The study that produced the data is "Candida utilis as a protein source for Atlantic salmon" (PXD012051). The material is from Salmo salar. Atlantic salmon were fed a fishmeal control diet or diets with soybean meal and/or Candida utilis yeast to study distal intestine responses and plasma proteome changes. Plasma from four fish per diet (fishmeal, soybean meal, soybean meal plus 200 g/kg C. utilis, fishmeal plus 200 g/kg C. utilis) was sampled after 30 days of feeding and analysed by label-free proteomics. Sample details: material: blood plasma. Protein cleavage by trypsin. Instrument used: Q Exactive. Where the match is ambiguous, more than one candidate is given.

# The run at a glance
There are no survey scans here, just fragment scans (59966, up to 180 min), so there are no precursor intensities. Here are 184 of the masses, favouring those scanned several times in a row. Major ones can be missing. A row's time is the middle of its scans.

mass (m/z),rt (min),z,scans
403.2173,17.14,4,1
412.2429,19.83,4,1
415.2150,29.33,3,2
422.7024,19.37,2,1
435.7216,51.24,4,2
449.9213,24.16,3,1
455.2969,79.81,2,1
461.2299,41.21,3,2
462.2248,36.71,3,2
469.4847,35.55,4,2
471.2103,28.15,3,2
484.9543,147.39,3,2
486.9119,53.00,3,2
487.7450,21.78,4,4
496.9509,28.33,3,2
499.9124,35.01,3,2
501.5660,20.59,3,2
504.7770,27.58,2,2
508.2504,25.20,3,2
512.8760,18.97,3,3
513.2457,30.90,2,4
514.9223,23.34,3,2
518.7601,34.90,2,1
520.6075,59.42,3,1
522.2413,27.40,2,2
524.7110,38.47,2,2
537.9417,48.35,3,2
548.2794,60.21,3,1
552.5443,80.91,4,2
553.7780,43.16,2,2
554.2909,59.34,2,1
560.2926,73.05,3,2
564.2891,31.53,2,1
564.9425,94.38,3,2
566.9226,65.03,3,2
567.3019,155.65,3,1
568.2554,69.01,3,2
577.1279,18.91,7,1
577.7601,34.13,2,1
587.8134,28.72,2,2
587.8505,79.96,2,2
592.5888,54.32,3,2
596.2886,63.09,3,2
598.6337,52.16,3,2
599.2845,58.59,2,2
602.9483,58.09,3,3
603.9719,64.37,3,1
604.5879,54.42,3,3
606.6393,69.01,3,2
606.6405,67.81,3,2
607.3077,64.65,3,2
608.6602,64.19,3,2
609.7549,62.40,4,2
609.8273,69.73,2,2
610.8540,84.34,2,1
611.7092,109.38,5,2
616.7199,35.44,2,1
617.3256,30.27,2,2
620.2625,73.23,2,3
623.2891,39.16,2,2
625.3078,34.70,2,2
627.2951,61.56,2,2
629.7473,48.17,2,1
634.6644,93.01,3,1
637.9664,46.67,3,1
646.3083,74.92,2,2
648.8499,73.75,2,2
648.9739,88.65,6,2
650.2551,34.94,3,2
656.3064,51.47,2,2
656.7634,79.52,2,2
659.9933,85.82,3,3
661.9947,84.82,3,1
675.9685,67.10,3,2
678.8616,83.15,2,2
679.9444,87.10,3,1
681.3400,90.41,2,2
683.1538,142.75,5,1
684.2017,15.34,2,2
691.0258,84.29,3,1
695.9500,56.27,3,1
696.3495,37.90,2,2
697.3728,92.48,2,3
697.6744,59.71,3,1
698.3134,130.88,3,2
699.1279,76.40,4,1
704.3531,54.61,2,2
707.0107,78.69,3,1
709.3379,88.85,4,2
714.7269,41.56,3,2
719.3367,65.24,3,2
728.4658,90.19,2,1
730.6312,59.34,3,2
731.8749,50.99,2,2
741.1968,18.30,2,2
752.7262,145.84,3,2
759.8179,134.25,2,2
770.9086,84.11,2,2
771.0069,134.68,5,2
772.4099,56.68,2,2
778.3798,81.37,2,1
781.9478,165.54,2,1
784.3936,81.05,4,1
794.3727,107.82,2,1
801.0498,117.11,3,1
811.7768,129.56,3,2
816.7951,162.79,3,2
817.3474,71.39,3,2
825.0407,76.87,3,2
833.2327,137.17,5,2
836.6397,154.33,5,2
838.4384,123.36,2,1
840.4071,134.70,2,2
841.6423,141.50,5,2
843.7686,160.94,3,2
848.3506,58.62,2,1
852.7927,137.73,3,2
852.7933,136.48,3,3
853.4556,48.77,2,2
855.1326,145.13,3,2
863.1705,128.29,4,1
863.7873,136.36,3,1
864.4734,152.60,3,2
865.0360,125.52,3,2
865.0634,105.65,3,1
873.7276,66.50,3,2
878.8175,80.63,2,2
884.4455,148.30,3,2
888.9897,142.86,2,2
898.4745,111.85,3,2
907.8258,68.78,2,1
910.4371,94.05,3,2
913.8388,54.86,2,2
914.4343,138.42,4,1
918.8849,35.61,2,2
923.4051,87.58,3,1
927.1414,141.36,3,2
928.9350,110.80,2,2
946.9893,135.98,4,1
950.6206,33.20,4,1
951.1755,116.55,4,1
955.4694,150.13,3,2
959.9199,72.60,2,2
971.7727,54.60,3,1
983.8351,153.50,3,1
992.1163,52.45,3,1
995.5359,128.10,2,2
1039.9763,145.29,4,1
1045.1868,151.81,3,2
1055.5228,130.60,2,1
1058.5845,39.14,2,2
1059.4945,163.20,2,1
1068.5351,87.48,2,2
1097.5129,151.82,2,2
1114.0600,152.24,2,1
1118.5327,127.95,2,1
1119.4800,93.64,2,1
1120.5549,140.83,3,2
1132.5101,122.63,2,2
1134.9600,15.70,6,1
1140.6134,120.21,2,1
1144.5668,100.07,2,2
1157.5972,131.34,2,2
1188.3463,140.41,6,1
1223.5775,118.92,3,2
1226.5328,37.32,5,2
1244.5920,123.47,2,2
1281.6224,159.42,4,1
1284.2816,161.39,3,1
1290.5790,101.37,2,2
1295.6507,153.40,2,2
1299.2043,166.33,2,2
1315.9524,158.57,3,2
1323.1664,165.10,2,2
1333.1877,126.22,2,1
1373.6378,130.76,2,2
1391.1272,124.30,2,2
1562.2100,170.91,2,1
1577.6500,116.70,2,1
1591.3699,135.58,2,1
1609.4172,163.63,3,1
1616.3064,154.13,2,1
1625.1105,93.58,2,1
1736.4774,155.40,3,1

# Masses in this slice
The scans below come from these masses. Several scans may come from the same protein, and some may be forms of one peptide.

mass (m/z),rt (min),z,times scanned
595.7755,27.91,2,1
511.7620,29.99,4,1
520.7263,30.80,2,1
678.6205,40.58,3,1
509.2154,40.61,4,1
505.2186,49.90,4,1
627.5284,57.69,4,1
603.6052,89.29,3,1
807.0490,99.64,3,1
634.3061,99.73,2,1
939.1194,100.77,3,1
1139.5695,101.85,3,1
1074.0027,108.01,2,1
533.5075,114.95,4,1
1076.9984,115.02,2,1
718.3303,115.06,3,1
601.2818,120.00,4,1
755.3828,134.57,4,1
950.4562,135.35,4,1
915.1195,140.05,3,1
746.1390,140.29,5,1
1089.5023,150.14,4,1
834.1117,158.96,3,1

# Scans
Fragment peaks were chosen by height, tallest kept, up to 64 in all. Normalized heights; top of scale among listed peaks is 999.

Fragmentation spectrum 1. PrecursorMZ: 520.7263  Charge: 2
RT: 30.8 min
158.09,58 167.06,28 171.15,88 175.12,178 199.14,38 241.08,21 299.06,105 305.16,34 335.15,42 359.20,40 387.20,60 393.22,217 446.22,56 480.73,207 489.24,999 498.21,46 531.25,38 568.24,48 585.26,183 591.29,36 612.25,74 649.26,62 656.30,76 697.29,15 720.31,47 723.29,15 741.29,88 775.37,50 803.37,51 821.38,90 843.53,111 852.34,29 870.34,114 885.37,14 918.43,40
Interpretation: GLEENYC(cam)R 99%
Source protein: Hepatocyte growth factor-like protein isoform X1 (LOC106566001, A0A1S3LE48)
Ion assignments:
| m/z | ion |
|---|---|
| 175.12 | y1 |
| 870.34 | y6 |
| 741.29 | y5 |
| 612.25 | y4 |
| 158.09 | y1-NH3 |
| 498.21 | y3 |
| 335.15 | y2 |
| 852.34 | y6-H2O |
| 723.29 | y5-H2O |
Probable co-eluting peptide: RTEM(ox)DAFR (2+, m/z 521.24): b3 387.20, y3 393.22, b5 649.26, y7 885.37

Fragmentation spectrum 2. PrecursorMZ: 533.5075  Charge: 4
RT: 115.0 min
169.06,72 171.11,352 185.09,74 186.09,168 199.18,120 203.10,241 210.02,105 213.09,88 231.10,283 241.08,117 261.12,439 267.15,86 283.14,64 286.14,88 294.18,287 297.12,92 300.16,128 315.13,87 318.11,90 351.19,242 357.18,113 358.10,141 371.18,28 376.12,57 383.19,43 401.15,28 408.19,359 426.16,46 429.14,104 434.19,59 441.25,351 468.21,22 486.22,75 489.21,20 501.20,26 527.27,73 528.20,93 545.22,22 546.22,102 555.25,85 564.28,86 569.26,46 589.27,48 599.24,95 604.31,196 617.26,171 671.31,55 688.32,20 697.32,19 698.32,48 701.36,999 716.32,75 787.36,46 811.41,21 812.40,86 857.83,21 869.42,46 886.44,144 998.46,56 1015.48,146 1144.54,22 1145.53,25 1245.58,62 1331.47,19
Interpretation: GLEMDAVAVTEEGQPYFFK 99%
Source protein: Hemopexin (hpxa, A0A1S3PQV6)
Ion assignments:
| m/z | ion |
|---|---|
| 701.36 | y5 |
| 261.12 | internal-PY |
| 408.19 | internal-PYF |
| 171.11 | b2 |
| 441.25 | y3 |
| 294.18 | y2 |
| 231.10 | internal-TE |
| 351.19 | y5 2+ |
| 203.10 | internal-TE-CO |
| 604.31 | y4 |
| 617.26 | b6 |
| 186.09 | internal-GQ |
| 1015.48 | y8 |
| 886.44 | b9 |
| 358.10 | internal-EMD-H2O |
| 300.16 | b3 |
| 357.18 | internal-DAVA |
| 546.22 | b5 |
| 599.24 | b6-H2O |
| 528.20 | b5-H2O |
| 297.12 | internal-EGQ-H2O |
| 318.11 | internal-MDA |
| 213.09 | internal-TE-H2O |
| 286.14 | internal-DAV |
| 315.13 | internal-EGQ |
| 812.40 | y6-NH3 |
| 716.32 | b7 |
| 1245.58 | b12 |
| 376.12 | internal-EMD |
| 998.46 | y8-NH3 |
| 589.27 | a6 |
| 698.32 | b7-H2O |
| 787.36 | b8 |
| 869.42 | y7-NH3 |
| 1144.54 | y9 |

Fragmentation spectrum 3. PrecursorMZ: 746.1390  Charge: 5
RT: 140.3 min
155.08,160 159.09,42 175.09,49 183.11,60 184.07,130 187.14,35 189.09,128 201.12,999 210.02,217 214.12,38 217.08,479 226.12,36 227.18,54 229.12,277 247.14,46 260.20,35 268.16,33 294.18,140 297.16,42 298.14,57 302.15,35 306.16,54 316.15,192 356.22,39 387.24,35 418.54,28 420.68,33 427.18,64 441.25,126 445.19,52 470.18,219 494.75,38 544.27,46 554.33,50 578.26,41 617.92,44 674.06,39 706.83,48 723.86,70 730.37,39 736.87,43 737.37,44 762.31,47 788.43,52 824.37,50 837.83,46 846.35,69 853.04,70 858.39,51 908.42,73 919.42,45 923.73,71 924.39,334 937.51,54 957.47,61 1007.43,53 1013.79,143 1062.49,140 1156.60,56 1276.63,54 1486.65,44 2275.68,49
Interpretation: DISEVFPGIPDHLDAAVVC(cam)PAPDC(cam)EEDSVIFFK + a calcium ion in place of two protons (+37.947 Da) (site open) 40%
Source protein: Hemopexin (hpxa, A0A1S3PQV6), if the peptide is right
Ion assignments:
| m/z | ion |
|---|---|
| 201.12 | a2 |
| 229.12 | b2 |
| 316.15 | b3 |
| 294.18 | y2 |
| 441.25 | y3 |
| 923.73 | y24 3+ |
| 427.18 | b4-H2O |
| 957.47 | b18 2+ |
| 298.14 | b3-H2O |
| 445.19 | b4 |
| 858.39 | b16 2+ |
| 554.33 | y4 |
| 544.27 | b5 |
| 302.15 | internal-FPG |
| 268.16 | internal-PGI |

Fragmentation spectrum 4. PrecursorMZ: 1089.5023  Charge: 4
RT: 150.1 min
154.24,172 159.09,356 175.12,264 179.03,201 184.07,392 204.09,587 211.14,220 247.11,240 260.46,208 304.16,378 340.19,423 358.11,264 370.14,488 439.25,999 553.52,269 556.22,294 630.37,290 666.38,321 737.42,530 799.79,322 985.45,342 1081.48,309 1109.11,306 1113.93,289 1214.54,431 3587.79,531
Interpretation: none found

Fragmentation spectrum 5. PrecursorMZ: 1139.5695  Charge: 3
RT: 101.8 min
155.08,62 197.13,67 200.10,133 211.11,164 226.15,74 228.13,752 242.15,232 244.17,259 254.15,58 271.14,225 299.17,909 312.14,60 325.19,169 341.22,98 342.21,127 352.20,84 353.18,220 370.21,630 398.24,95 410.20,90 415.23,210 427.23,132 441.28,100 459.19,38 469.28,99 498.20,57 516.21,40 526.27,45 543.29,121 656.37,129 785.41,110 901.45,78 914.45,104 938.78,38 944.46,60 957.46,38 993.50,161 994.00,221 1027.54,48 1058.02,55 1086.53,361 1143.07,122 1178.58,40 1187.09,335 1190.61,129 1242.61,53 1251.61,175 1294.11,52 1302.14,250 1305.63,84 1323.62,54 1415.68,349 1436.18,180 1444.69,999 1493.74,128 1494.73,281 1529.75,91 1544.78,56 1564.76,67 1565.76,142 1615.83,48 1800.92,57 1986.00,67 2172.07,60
Interpretation: DMFGNNTQLPQKGGLSIAIPGEIRGYEM(ox)AHR 30%
Source protein: Glutathione hydrolase (LOC123729141, A0ABM3DJN1), if the peptide is right
Ion assignments:
| m/z | ion |
|---|---|
| 994.00 | b19 2+ iso1 |
| 993.50 | b19 2+ |
| 901.45 | b17 2+ |
| 1986.00 | b19 |
| 1544.78 | y13 |
| 1615.83 | y14 |

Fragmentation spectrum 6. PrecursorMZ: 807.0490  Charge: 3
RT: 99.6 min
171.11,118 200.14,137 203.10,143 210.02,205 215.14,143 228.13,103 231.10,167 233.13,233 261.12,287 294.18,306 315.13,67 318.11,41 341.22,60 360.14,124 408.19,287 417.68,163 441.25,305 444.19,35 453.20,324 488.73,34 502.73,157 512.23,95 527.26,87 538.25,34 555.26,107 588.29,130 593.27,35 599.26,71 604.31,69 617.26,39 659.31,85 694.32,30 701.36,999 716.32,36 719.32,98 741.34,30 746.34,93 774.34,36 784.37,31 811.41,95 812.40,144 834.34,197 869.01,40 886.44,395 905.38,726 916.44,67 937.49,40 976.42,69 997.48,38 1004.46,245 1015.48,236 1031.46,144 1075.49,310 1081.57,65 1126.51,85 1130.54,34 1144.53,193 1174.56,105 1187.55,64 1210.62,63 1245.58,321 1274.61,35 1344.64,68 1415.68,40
Compared with scan 2, this peptide measures about 288.12 Da heavier. Recurring here: that scan's y2, y3, y4, y5, y8 and y9. Shifted by that mass: scan 2's b3 to 588.29 (b5 here), b5 to 834.34 (b7 here), b6 to 905.38 (b8 here), b7 to 1004.46 (b9 here), b8 to 1075.49 (b10 here).
Interpretation: C(cam)KGLEMDAVAVTEEGQPYFFK 99%
Source protein: Hemopexin (hpxa, A0A1S3PQV6)
Ion assignments:
| m/z | ion |
|---|---|
| 701.36 | y5 |
| 905.38 | b8 |
| 886.44 | y7 |
| 453.20 | b8 2+ |
| 1245.58 | y10 |
| 1075.49 | b10 |
| 294.18 | y2 |
| 441.25 | y3 |
| 261.12 | internal-PY |
| 408.19 | internal-PYF |
| 1004.46 | b9 |
| 1015.48 | y8 |
| 233.13 | internal-PY-CO |
| 834.34 | b7 |
| 1144.53 | y9 |
| 231.10 | internal-TE |
| 417.68 | b7 2+ |
| 502.73 | b9 2+ |
| 812.40 | y6-NH3 |
| 203.10 | internal-TE-CO |
| 588.29 | b5 |
| 360.14 | internal-TEE |
| 171.11 | internal-GL |
| 555.26 | internal-PYFF |
| 1174.56 | b11 |
| 719.32 | b6 |
| 1126.51 | y9-H2O |
| 604.31 | y4 |
| 1344.64 | y11 |
| 315.13 | internal-EGQ |
| 916.44 | y16 2+ |
| 341.22 | internal-AVAV |
| 318.11 | internal-MDA |
| 1415.68 | y12 |
| 997.48 | y8-H2O |
| 444.19 | b8-H2O 2+ |
| 538.25 | b10 2+ |
| 694.32 | b13-NH3 2+ |

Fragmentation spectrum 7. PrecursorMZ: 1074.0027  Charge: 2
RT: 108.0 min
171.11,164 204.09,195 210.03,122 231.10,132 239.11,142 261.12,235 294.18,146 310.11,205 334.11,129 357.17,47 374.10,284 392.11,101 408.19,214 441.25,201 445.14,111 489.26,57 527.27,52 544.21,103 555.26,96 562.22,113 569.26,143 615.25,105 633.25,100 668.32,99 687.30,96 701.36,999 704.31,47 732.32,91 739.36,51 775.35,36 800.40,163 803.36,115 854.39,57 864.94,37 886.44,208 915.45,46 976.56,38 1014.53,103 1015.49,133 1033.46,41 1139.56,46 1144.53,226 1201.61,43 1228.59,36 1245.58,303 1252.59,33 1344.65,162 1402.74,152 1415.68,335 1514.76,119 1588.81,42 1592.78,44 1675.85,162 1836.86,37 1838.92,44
Relative to scan 2, this peptide measures about 15.99 Da heavier. Recurring here: that scan's b2, y2, y3, y5, y8 and y9. Moved by the same mass: scan 2's b5 to 562.22, b6 to 633.25, b7 to 732.32, b8 to 803.36.
Interpretation: GLEM(ox)DAVAVTEEGQPYFFK 99%
Source protein: Hemopexin (hpxa, A0A1S3PQV6)
Ion assignments:
| m/z | ion |
|---|---|
| 701.36 | y5 |
| 1415.68 | y12 |
| 1245.58 | y10 |
| 374.10 | internal-EM(ox)D-H2O |
| 261.12 | internal-PY |
| 1144.53 | y9 |
| 408.19 | internal-PYF |
| 886.44 | y7 |
| 441.25 | y3 |
| 171.11 | b2 |
| 1344.65 | y11 |
| 294.18 | y2 |
| 569.26 | b6-CH4SO |
| 1015.49 | y8 |
| 231.10 | internal-TE |
| 334.11 | internal-M(ox)DA |
| 1514.76 | y13 |
| 803.36 | b8 |
| 562.22 | b5 |
| 615.25 | b6-H2O |
| 544.21 | b5-H2O |
| 392.11 | internal-EM(ox)D |
| 633.25 | b6 |
| 668.32 | b7-CH4SO |
| 555.26 | internal-PYFF |
| 732.32 | b7 |
| 739.36 | b8-CH4SO |
| 357.17 | internal-DAVA |

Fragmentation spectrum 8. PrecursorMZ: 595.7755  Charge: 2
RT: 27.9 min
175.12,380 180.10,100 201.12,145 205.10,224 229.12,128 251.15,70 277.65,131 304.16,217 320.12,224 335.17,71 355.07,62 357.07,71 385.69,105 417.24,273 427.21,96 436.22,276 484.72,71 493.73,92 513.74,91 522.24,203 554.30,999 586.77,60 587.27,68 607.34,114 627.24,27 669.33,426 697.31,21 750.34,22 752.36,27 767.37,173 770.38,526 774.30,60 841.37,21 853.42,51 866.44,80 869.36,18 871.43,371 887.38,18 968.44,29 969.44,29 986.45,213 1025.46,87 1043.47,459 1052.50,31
Interpretation: FGDTTDHIER 99%
Source protein: Hemopexin (hpxa, A0A1S3PQV6)
Ion assignments:
| m/z | ion |
|---|---|
| 554.30 | y4 |
| 770.38 | y6 |
| 1043.47 | y9 |
| 669.33 | y5 |
| 175.12 | y1 |
| 871.43 | y7 |
| 436.22 | y7 2+ |
| 417.24 | y3 |
| 320.12 | b3 |
| 205.10 | b2 |
| 304.16 | y2 |
| 986.45 | y8 |
| 522.24 | y9 2+ |
| 385.69 | y6 2+ |
| 427.21 | y7-H2O 2+ |
| 493.73 | y8 2+ |
| 1025.46 | y9-H2O |
| 484.72 | y8-H2O 2+ |
| 335.17 | y5 2+ |
| 251.15 | internal-HI |
| 587.27 | prec-H2O 2+ iso1 |
| 774.30 | b7 |
| 586.77 | prec-H2O 2+ |
| 853.42 | y7-H2O |
| 969.44 | y8-H2O iso1 |
| 968.44 | y8-H2O |
| 752.36 | y6-H2O |

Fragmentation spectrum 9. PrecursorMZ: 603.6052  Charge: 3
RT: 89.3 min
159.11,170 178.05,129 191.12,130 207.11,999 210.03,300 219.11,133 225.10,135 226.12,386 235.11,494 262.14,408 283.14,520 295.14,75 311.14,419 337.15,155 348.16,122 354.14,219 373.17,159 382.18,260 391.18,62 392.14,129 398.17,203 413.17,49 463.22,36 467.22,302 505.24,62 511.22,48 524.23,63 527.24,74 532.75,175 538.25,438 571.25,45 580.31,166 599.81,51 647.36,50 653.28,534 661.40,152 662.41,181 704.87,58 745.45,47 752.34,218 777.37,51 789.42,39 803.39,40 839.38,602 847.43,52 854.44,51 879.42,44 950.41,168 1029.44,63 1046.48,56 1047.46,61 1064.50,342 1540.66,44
Interpretation: AYYFAEPQSVDFEDK 99%
Source protein: Heparin cofactor 2 (LOC106580206, A0A1S3NM66)
Ion assignments:
| m/z | ion |
|---|---|
| 207.11 | a2 |
| 839.38 | y7 |
| 653.28 | y5 |
| 283.14 | internal-YF-CO |
| 235.11 | b2 |
| 538.25 | y4 |
| 311.14 | internal-YF |
| 262.14 | y2 |
| 226.12 | internal-PQ |
| 1064.50 | y9 |
| 382.18 | internal-YFA |
| 752.34 | y6 |
| 398.17 | b3 |
| 532.75 | y9 2+ |
| 950.41 | y8-NH3 |
| 373.17 | y3-H2O |
| 219.11 | internal-FA |
| 191.12 | internal-FA-CO |
| 392.14 | internal-DFE |
| 348.16 | internal-FAE |
| 527.24 | internal-PQSVD |
| 524.23 | y9-NH3 2+ |
| 391.18 | y3 |
| 1047.46 | y9-NH3 |
| 1046.48 | y9-H2O |
| 511.22 | internal-YFAE |

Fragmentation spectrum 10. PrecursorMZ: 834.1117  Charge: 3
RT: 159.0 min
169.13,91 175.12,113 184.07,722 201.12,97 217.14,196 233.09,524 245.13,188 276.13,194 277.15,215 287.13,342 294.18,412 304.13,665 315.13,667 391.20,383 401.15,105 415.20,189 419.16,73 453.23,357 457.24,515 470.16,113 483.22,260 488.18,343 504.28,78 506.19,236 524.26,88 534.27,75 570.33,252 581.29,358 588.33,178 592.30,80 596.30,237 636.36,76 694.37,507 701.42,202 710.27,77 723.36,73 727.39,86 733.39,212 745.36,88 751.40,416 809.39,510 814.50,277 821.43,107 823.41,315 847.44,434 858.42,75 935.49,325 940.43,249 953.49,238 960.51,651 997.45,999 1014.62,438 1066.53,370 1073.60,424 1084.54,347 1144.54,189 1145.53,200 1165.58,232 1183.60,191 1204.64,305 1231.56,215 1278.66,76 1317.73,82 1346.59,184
Interpretation: EPLKSVDPSMVLMLLNYLYFK 99%
Source protein: Heparin cofactor 2 (LOC106580206, A0A1S3NM66)
Ion assignments:
| m/z | ion |
|---|---|
| 960.51 | y7 |
| 457.24 | y3 |
| 847.44 | y6 |
| 1073.60 | y8 |
| 751.40 | b7-H2O |
| 294.18 | y2 |
| 391.20 | internal-LNY |
| 1066.53 | b10-H2O |
| 1084.54 | b10 |
| 935.49 | b9-H2O |
| 1204.64 | y9 |
| 570.33 | y4 |
| 953.49 | b9 |
| 1165.58 | b11-H2O |
| 277.15 | y2-NH3 |
| 733.39 | y5 |
| 1183.60 | b11 |
| 415.20 | internal-PSMV |
| 1317.73 | y10 |
| 592.30 | b11 2+ |
| 504.28 | internal-LLNY |
| 1278.66 | b12-H2O |
| 636.36 | b6-H2O |

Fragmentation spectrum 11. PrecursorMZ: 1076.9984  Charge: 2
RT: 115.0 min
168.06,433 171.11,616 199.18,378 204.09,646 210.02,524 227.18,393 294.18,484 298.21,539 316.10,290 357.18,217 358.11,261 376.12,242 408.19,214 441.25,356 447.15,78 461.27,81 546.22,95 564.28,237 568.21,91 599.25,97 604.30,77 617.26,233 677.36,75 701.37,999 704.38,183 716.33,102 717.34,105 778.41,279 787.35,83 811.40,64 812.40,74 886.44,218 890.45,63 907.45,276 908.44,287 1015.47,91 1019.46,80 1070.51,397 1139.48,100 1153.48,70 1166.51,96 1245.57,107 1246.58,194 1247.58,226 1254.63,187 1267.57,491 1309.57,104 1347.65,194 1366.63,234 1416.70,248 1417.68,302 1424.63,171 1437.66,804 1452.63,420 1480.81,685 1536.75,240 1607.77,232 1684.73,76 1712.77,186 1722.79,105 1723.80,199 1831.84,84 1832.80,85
Relative to scan 2, this peptide measures about 21.98 Da heavier. Shared peaks include scan 2's b7, b8, b9, y2, y3, y4, y5 and y8. Moved by the same mass: that scan's b12 to 1267.57, y9 to 1166.51.
Interpretation: GLEMDAVAVTEEGQPYFFK, carrying a sodium ion in place of a proton (+21.982 Da) at an undetermined site 90%
Source protein: Hemopexin (hpxa, A0A1S3PQV6)
Ion assignments:
| m/z | ion |
|---|---|
| 701.37 | y5 |
| 1437.66 | y12 |
| 171.11 | b2 |
| 1267.57 | b12 |
| 294.18 | y2 |
| 1452.63 | b14 |
| 441.25 | y3 |
| 358.11 | internal-EMD-H2O |
| 376.12 | internal-EMD |
| 1536.75 | y13 |
| 1366.63 | y11 |
| 617.26 | b6 |
| 1607.77 | y14 |
| 886.44 | b9 |
| 357.18 | internal-DAVA |
| 408.19 | internal-PYF |
| 1723.80 | y15 iso1 |
| 1712.77 | b16 |
| 1424.63 | a14 |
| 1722.79 | y15 |
| 716.33 | b7 |
| 599.25 | b6-H2O |
| 1166.51 | y9 |
| 546.22 | b5 |
| 1015.47 | y8 |
| 787.35 | b8 |
| 447.15 | internal-EMDA |
| 604.30 | y4 |
| 812.40 | y6-NH3 |

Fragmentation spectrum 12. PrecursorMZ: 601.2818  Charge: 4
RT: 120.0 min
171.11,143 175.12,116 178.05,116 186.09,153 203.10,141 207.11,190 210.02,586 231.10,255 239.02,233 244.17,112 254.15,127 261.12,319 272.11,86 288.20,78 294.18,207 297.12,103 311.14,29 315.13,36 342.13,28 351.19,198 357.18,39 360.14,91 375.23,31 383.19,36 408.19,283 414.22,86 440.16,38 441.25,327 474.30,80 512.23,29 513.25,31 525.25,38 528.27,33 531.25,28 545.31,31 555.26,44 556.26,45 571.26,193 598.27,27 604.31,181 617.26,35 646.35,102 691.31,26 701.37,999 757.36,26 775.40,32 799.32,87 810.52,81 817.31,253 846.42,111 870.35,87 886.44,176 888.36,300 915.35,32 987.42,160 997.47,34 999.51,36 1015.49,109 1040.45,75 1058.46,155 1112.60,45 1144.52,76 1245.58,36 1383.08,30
Compared with scan 6, this peptide measures about 17.03 Da lighter. Recurring here: that scan's y2, y3, y4, y5, y7, y8, y9 and y10. Shifted by that mass: that scan's b7 to 817.31, b8 to 888.36, b9 to 987.42, b10 to 1058.46.
Interpretation: C(pyrocam)KGLEMDAVAVTEEGQPYFFK 70%
Source protein: Hemopexin (hpxa, A0A1S3PQV6), if the peptide is right
Ion assignments:
| m/z | ion |
|---|---|
| 701.37 | y5 |
| 441.25 | y3 |
| 261.12 | internal-PY |
| 888.36 | b8 |
| 408.19 | internal-PYF |
| 231.10 | internal-TE |
| 817.31 | b7 |
| 294.18 | y2 |
| 351.19 | y5 2+ |
| 604.31 | y4 |
| 886.44 | y7 |
| 987.42 | b9 |
| 1058.46 | b10 |
| 186.09 | internal-GQ |
| 171.11 | internal-GL |
| 203.10 | internal-TE-CO |
| 1015.49 | y8 |
| 297.12 | internal-EGQ-H2O |
| 360.14 | internal-TEE |
| 799.32 | b7-H2O |
| 870.35 | b8-H2O |
| 272.11 | b2 |
| 1144.52 | y9 |
| 1040.45 | b10-H2O |
| 555.26 | internal-PYFF |
| 357.18 | internal-DAVA |
| 1245.58 | y10 |
| 315.13 | internal-EGQ |
| 997.47 | y8-H2O |
| 311.14 | internal-YF |
| 342.13 | internal-TEE-H2O |

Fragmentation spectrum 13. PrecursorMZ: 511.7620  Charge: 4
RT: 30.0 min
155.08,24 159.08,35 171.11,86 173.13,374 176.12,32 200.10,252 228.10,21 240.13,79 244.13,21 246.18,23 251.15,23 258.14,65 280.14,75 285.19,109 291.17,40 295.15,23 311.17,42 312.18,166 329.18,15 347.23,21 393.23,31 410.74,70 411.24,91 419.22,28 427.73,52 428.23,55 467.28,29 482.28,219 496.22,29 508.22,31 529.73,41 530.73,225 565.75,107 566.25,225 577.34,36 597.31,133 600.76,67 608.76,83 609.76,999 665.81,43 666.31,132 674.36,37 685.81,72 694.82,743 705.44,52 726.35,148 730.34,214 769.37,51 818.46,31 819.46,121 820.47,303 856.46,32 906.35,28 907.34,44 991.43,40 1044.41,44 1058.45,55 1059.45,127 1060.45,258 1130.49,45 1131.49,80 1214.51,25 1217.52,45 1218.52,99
Interpretation: GLSYDSVM(ox)ELLDFQLLGK 45%
Source protein: PiggyBac transposable element-derived protein 4-like (LOC106585892, A0A1S3PKG3), if the peptide is right
Ion assignments:
| m/z | ion |
|---|---|
| 820.47 | y7 |
| 171.11 | b2 |
| 240.13 | b3-H2O |
| 410.74 | y7 2+ |
| 258.14 | b3 |
| 705.44 | y6 |
| 467.28 | y8 2+ |

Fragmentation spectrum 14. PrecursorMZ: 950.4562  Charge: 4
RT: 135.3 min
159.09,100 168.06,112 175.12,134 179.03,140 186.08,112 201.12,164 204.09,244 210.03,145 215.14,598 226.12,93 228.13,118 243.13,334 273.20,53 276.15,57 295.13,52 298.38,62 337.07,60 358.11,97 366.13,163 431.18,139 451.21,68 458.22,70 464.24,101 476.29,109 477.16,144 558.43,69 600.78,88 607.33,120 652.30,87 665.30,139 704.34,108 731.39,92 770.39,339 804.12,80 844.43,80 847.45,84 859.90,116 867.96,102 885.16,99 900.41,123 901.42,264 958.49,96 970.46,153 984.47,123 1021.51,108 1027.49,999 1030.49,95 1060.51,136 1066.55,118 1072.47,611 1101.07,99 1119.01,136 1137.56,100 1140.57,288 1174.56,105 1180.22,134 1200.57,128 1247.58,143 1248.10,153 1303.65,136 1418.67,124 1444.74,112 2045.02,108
Interpretation: LEQSYDLIDNLKEMGLTDLFEEKGDFTGMTSEK as its M+2 isotope 85%; else LEQSYDLIDN(deam)LKEMGLTDLFEEKGDFTGMTSEK as its M+1 isotope 5%
A deamidated peptide is hard to tell from a heavier isotope of the unmodified one.
Source protein: Heparin cofactor 2 (LOC106580206, A0A1S3NM66)
Ion assignments under the best match:
| m/z | ion |
|---|---|
| 1072.47 | y10 |
| 215.14 | a2 |
| 243.13 | b2 |
| 901.42 | y8 iso1 |
| 366.13 | internal-SYD |
| 665.30 | y12 2+ |
| 1303.65 | y23 2+ |
| 1200.57 | y11 |
| 900.41 | y8 |
| 859.90 | y15 2+ |
| 1174.56 | b31 3+ |
| 464.24 | y4 |
| 600.78 | y11 2+ |
| 652.30 | y6 |
| 458.22 | b4 |
| 276.15 | y2 |

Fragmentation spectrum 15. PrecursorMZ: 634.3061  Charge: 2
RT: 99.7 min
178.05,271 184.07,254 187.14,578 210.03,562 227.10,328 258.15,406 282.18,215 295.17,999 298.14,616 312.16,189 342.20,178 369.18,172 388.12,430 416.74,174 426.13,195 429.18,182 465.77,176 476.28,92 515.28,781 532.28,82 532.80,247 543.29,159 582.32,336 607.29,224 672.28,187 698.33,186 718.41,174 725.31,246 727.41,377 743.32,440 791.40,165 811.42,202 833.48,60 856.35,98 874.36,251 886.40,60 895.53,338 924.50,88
Interpretation: no peptide assigned

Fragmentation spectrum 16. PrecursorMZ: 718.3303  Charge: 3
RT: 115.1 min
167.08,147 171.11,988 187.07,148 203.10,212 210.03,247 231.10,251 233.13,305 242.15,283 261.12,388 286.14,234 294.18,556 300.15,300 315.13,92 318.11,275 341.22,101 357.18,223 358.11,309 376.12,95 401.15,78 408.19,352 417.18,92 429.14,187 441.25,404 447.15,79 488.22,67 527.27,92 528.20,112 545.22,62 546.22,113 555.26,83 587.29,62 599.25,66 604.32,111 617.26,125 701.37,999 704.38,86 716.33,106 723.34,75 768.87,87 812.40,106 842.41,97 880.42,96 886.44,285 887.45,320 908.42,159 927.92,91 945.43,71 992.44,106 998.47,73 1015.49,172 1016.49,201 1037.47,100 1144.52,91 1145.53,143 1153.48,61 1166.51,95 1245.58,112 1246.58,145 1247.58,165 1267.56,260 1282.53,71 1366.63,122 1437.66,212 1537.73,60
Same neutral mass and time as scan 11, whose y2, y3, y4, y5, y8, y9, y11 and y12 recur. So this is probably the same peptide, although on its own this scan gives no match.
Interpretation: no confident match

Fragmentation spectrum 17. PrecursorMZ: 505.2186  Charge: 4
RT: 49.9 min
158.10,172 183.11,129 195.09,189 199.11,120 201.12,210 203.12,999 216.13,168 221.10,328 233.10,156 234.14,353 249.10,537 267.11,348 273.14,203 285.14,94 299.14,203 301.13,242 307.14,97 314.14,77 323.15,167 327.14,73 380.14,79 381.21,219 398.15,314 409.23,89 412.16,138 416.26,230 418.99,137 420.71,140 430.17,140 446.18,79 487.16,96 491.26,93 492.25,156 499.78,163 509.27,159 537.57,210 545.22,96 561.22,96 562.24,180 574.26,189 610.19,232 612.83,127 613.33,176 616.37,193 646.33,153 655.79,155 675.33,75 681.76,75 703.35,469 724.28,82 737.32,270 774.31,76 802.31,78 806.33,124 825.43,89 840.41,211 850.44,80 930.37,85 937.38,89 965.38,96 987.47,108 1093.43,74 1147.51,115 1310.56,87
Interpretation: FMEHYYC(cam)FHGHQFSK 99%
Source protein: Hemopexin (hpxa, A0A1S3PQV6)
Ion assignments:
| m/z | ion |
|---|---|
| 703.35 | y6 |
| 234.14 | y2 |
| 398.15 | internal-MEH |
| 737.32 | y11 2+ |
| 381.21 | y3 |
| 840.41 | y7 |
| 537.57 | y12 3+ |
| 574.26 | y9 2+ |
| 216.13 | y2-H2O |
| 323.15 | internal-GHQ |
| 509.27 | y4 |
| 492.25 | y4-NH3 |
| 655.79 | y10 2+ |
| 646.33 | y5 |
| 420.71 | y7 2+ |
| 430.17 | internal-EHY |
| 412.16 | internal-EHY-H2O |
| 1147.51 | y9 |
| 987.47 | y8 |
| 561.22 | internal-MEHY |
| 487.16 | internal-YYC(cam) |
| 545.22 | b4 |
| 491.26 | y4-H2O |
| 1310.56 | y10 |
| 380.14 | internal-MEH-H2O |

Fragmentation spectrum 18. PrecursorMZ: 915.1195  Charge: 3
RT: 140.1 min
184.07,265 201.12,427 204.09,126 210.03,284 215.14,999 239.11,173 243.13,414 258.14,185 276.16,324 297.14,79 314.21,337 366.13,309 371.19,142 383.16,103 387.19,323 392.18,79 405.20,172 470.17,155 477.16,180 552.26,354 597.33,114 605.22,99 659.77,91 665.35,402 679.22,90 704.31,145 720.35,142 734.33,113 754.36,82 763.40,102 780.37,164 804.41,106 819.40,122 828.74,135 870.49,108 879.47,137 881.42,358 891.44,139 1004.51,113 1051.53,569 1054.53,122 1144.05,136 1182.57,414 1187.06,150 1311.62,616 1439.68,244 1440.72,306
Interpretation: LEQSYDLIDNLKEMGLTDLFEEK 99%
Source protein: Heparin cofactor 2 (LOC106580206, A0A1S3NM66)
Ion assignments:
| m/z | ion |
|---|---|
| 215.14 | a2 |
| 1311.62 | y11 |
| 1051.53 | y9 |
| 243.13 | b2 |
| 1182.57 | y10 |
| 665.35 | y5 |
| 881.42 | y7 |
| 552.26 | y4 |
| 276.16 | y2 |
| 387.19 | y3-H2O |
| 366.13 | internal-SYD |
| 1439.68 | y12 |
| 258.14 | y2-H2O |
| 405.20 | y3 |
| 780.37 | y6 |
| 1187.06 | y20 2+ |
| 720.35 | y12 2+ |
| 371.19 | b3 |
| 891.44 | y15 2+ |
| 1004.51 | y17 2+ |

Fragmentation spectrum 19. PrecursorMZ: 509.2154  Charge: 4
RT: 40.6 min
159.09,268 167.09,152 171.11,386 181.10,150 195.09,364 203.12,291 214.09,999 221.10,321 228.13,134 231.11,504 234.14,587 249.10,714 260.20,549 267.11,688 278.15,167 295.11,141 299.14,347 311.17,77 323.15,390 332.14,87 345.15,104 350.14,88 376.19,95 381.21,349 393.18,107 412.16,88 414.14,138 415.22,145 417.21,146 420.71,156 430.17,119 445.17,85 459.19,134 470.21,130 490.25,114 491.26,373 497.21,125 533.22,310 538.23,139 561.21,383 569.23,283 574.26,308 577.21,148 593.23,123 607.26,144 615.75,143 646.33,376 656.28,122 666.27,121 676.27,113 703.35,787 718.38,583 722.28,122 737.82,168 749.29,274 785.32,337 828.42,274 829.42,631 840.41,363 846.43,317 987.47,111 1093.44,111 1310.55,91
Relative to scan 17, the neutral mass is about 15.99 Da heavier. The peaks in common include scan 17's y2, y3, y5, y6, y7, y7 2+ and y9 2+. Shifted by that mass: that scan's b4 to 561.21.
Interpretation: FM(ox)EHYYC(cam)FHGHQFSK 99%
Source protein: Hemopexin (hpxa, A0A1S3PQV6)
Ion assignments:
| m/z | ion |
|---|---|
| 703.35 | y6 |
| 234.14 | y2 |
| 231.11 | b2-CH4SO |
| 323.15 | internal-GHQ |
| 561.21 | b4 |
| 646.33 | y5 |
| 491.26 | y4-H2O |
| 840.41 | y7 |
| 381.21 | y3 |
| 533.22 | a4 |
| 574.26 | y9 2+ |
| 420.71 | y7 2+ |
| 577.21 | internal-M(ox)EHY |
| 295.11 | b2 |
| 414.14 | internal-M(ox)EH |
| 470.21 | internal-GHQF |
| 497.21 | b4-CH4SO |
| 593.23 | internal-EHYY |
| 430.17 | internal-EHY |
| 412.16 | internal-EHY-H2O |

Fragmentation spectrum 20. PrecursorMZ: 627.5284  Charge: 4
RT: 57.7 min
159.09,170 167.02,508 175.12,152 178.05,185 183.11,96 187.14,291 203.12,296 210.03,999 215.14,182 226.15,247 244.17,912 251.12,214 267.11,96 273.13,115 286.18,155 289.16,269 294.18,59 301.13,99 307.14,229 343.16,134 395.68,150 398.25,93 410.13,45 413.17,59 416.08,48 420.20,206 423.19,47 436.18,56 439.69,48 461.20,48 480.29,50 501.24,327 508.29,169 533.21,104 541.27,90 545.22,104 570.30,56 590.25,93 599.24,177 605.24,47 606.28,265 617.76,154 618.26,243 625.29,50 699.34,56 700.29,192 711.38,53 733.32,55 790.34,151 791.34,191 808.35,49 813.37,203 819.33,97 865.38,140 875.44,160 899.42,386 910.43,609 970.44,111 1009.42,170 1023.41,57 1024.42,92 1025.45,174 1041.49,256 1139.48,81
Interpretation: FMEHYYC(cam)FHGHQFSKFDPK as its M+2 isotope 35%
Source protein: Hemopexin (hpxa, A0A1S3PQV6), if the peptide is right
Ion assignments:
| m/z | ion |
|---|---|
| 244.17 | y2 |
| 899.42 | y14 2+ |
| 226.15 | y2-H2O |
| 251.12 | a2 |
| 545.22 | b4 |
| 819.33 | b12 2+ |
| 436.18 | b6 2+ |

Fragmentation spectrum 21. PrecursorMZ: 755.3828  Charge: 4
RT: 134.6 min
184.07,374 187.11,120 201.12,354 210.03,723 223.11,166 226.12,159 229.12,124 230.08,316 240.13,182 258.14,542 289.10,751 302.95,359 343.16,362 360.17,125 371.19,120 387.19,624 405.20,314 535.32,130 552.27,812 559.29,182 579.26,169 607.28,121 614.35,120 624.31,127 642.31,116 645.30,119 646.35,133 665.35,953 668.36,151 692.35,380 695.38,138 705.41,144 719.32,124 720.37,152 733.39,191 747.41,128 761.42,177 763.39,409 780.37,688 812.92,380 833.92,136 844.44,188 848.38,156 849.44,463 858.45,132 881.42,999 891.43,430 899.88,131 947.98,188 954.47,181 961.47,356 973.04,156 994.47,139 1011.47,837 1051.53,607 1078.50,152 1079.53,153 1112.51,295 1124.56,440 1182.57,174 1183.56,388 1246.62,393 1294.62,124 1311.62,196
Compared with scan 18, this peptide measures about 275.17 Da heavier. Recurring here: scan 18's y4, y5, y6, y7, y9, y10, y11 and y15 2+. Moved by the same mass: that scan's b3 to 646.35 (b5 here).
Interpretation: FKLEQSYDLIDNLKEMGLTDLFEEK 99%
Source protein: Heparin cofactor 2 (LOC106580206, A0A1S3NM66)
Ion assignments:
| m/z | ion |
|---|---|
| 881.42 | y7 |
| 665.35 | y5 |
| 1011.47 | b8 |
| 552.27 | y4 |
| 780.37 | y6 |
| 387.19 | y3-H2O |
| 1051.53 | y9 |
| 258.14 | y2-H2O |
| 1124.56 | b9 |
| 891.43 | y15 2+ |
| 343.16 | internal-IDN |
| 201.12 | internal-DL-CO |
| 230.08 | internal-DN |
| 405.20 | y3 |
| 1311.62 | y11 |
| 733.39 | b6 |
| 947.98 | y16 2+ |
| 1182.57 | y10 |
| 720.37 | y12 2+ |
| 994.47 | b8-NH3 |
| 833.92 | y14 2+ |
| 646.35 | b5 |
| 229.12 | internal-DL |
| 371.19 | internal-LEQ |

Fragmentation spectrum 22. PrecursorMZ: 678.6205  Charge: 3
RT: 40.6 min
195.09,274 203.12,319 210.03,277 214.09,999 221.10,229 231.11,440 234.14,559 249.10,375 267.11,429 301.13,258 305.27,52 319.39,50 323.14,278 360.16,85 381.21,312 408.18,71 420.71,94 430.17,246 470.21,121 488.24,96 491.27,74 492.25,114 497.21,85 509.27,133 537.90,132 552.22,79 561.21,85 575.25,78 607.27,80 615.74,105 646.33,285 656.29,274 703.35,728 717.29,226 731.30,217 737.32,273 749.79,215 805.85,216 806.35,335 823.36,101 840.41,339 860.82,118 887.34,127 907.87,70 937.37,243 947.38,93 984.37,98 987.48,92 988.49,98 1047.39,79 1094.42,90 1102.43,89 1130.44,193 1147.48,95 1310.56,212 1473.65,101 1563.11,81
Same neutral mass as scan 19, in a different charge state and at about the same time. Shared peaks include scan 19's b4, y2, y3, y5, y6, y7 and y7 2+.
Interpretation: FM(ox)EHYYC(cam)FHGHQFSK 99%
Source protein: Hemopexin (hpxa, A0A1S3PQV6)
Ion assignments:
| m/z | ion |
|---|---|
| 703.35 | y6 |
| 234.14 | y2 |
| 231.11 | b2-CH4SO |
| 840.41 | y7 |
| 806.35 | y12 2+ iso1 |
| 381.21 | y3 |
| 646.33 | y5 |
| 323.14 | internal-GHQ |
| 737.32 | y11 2+ |
| 430.17 | internal-EHY |
| 805.85 | y12 2+ |
| 1310.56 | y10 |
| 1130.44 | b8-CH4SO |
| 509.27 | y4 |
| 887.34 | b6 |
| 470.21 | internal-GHQF |
| 492.25 | y4-NH3 |
| 1473.65 | y11 |
| 988.49 | y8 iso1 |
| 420.71 | y7 2+ |
| 987.48 | y8 |
| 360.16 | b3-CH4SO |
| 497.21 | b4-CH4SO |
| 561.21 | b4 |
| 491.27 | y4-H2O |

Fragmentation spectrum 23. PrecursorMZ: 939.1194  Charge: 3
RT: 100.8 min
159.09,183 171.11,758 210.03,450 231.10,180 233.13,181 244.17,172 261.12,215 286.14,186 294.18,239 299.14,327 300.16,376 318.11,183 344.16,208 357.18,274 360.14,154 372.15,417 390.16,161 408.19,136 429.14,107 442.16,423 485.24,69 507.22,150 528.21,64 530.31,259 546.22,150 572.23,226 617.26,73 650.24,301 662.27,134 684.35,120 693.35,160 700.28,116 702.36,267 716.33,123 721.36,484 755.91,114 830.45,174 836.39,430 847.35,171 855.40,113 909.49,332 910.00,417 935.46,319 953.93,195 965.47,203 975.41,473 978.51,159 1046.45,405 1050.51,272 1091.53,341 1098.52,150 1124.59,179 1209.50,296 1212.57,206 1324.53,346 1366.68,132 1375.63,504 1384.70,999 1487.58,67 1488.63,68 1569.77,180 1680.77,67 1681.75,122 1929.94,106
Interpretation: GLEMDAVAVTEEGQPYFFKGDHVFK as its M+1 isotope 70%; else GLEMDAVAVTEEGQ(deam)PYFFKGDHVFK 10%
A deamidated peptide is hard to tell from a heavier isotope of the unmodified one.
Source protein: Hemopexin (hpxa, A0A1S3PQV6)
Ion assignments under the best match:
| m/z | ion |
|---|---|
| 1384.70 | y11 |
| 171.11 | b2 |
| 300.16 | b3 |
| 357.18 | internal-DAVA |
| 702.36 | y6 |
| 530.31 | y4 |
| 294.18 | y2 |
| 286.14 | internal-DAV |
| 318.11 | internal-MDA |
| 1124.59 | y9 |
| 830.45 | y7 |
| 360.14 | internal-TEE |
| 546.22 | b5 |
| 408.19 | internal-PYF |
| 716.33 | b7 |
| 684.35 | y6-H2O |
| 617.26 | b6 |
| 528.21 | b5-H2O |

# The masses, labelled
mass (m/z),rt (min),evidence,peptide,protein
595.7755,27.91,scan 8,FGDTTDHIER,hpxa
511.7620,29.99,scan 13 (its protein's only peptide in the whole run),GLSYDSVM(ox)ELLDFQLLGK (only a guess),"PiggyBac transposable element-derived protein 4-like (A0A1S3PKG3), if the peptide is right (rests on one peptide)"
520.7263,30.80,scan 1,GLEENYC(cam)R,Hepatocyte growth factor-like protein isoform X1 (A0A1S3LE48)
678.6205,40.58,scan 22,FM(ox)EHYYC(cam)FHGHQFSK,hpxa
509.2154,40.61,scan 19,FM(ox)EHYYC(cam)FHGHQFSK,hpxa
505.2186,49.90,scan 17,FMEHYYC(cam)FHGHQFSK,hpxa
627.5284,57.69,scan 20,FMEHYYC(cam)FHGHQFSKFDPK as its M+2 isotope (only a guess),"hpxa, if the peptide is right"
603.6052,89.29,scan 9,AYYFAEPQSVDFEDK,Heparin cofactor 2 (A0A1S3NM66)
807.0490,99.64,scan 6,C(cam)KGLEMDAVAVTEEGQPYFFK,hpxa
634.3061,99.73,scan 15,unassigned,-
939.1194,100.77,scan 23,GLEMDAVAVTEEGQPYFFKGDHVFK as its M+1 isotope (uncertain),hpxa
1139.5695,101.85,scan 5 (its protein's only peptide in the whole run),DMFGNNTQLPQKGGLSIAIPGEIRGYEM(ox)AHR (only a guess),"Glutathione hydrolase (A0ABM3DJN1), if the peptide is right (rests on one peptide)"
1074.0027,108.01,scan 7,GLEM(ox)DAVAVTEEGQPYFFK,hpxa
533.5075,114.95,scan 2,GLEMDAVAVTEEGQPYFFK,hpxa
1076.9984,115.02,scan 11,"GLEMDAVAVTEEGQPYFFK and a sodium ion in place of a proton (+21.982 Da), position not fixed by the fragments",hpxa
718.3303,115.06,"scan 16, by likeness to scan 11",GLEMDAVAVTEEGQPYFFK with a sodium ion in place of a proton (+21.982 Da) (unlocalised),hpxa
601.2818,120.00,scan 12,C(pyrocam)KGLEMDAVAVTEEGQPYFFK (uncertain),"hpxa, if the peptide is right"
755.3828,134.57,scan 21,FKLEQSYDLIDNLKEMGLTDLFEEK,Heparin cofactor 2 (A0A1S3NM66)
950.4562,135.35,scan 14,LEQSYDLIDNLKEMGLTDLFEEKGDFTGMTSEK as its M+2 isotope,Heparin cofactor 2 (A0A1S3NM66)
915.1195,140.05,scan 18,LEQSYDLIDNLKEMGLTDLFEEK,Heparin cofactor 2 (A0A1S3NM66)
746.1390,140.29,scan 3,"DISEVFPGIPDHLDAAVVC(cam)PAPDC(cam)EEDSVIFFK, carrying a calcium ion in place of two protons (+37.947 Da) at an undetermined site (only a guess)","hpxa, if the peptide is right"
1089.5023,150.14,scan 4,unassigned,-
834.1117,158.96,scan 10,EPLKSVDPSMVLMLLNYLYFK,Heparin cofactor 2 (A0A1S3NM66)

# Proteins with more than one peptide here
- Scans 2, 6, 7, 8, 11, 17, 19, 22 and 23: 5 peptides of Hemopexin (hpxa, A0A1S3PQV6). These scans cover residues 52-78, 207-221 and 247-256 of its 448 residues. Scans 3, 12 and 20 may belong here too.
- Scans 9, 10, 14, 18 and 21: 5 peptides of Heparin cofactor 2 (LOC106580206, A0A1S3NM66). These scans cover residues 256-270, 290-310 and 411-445 of its 513 residues.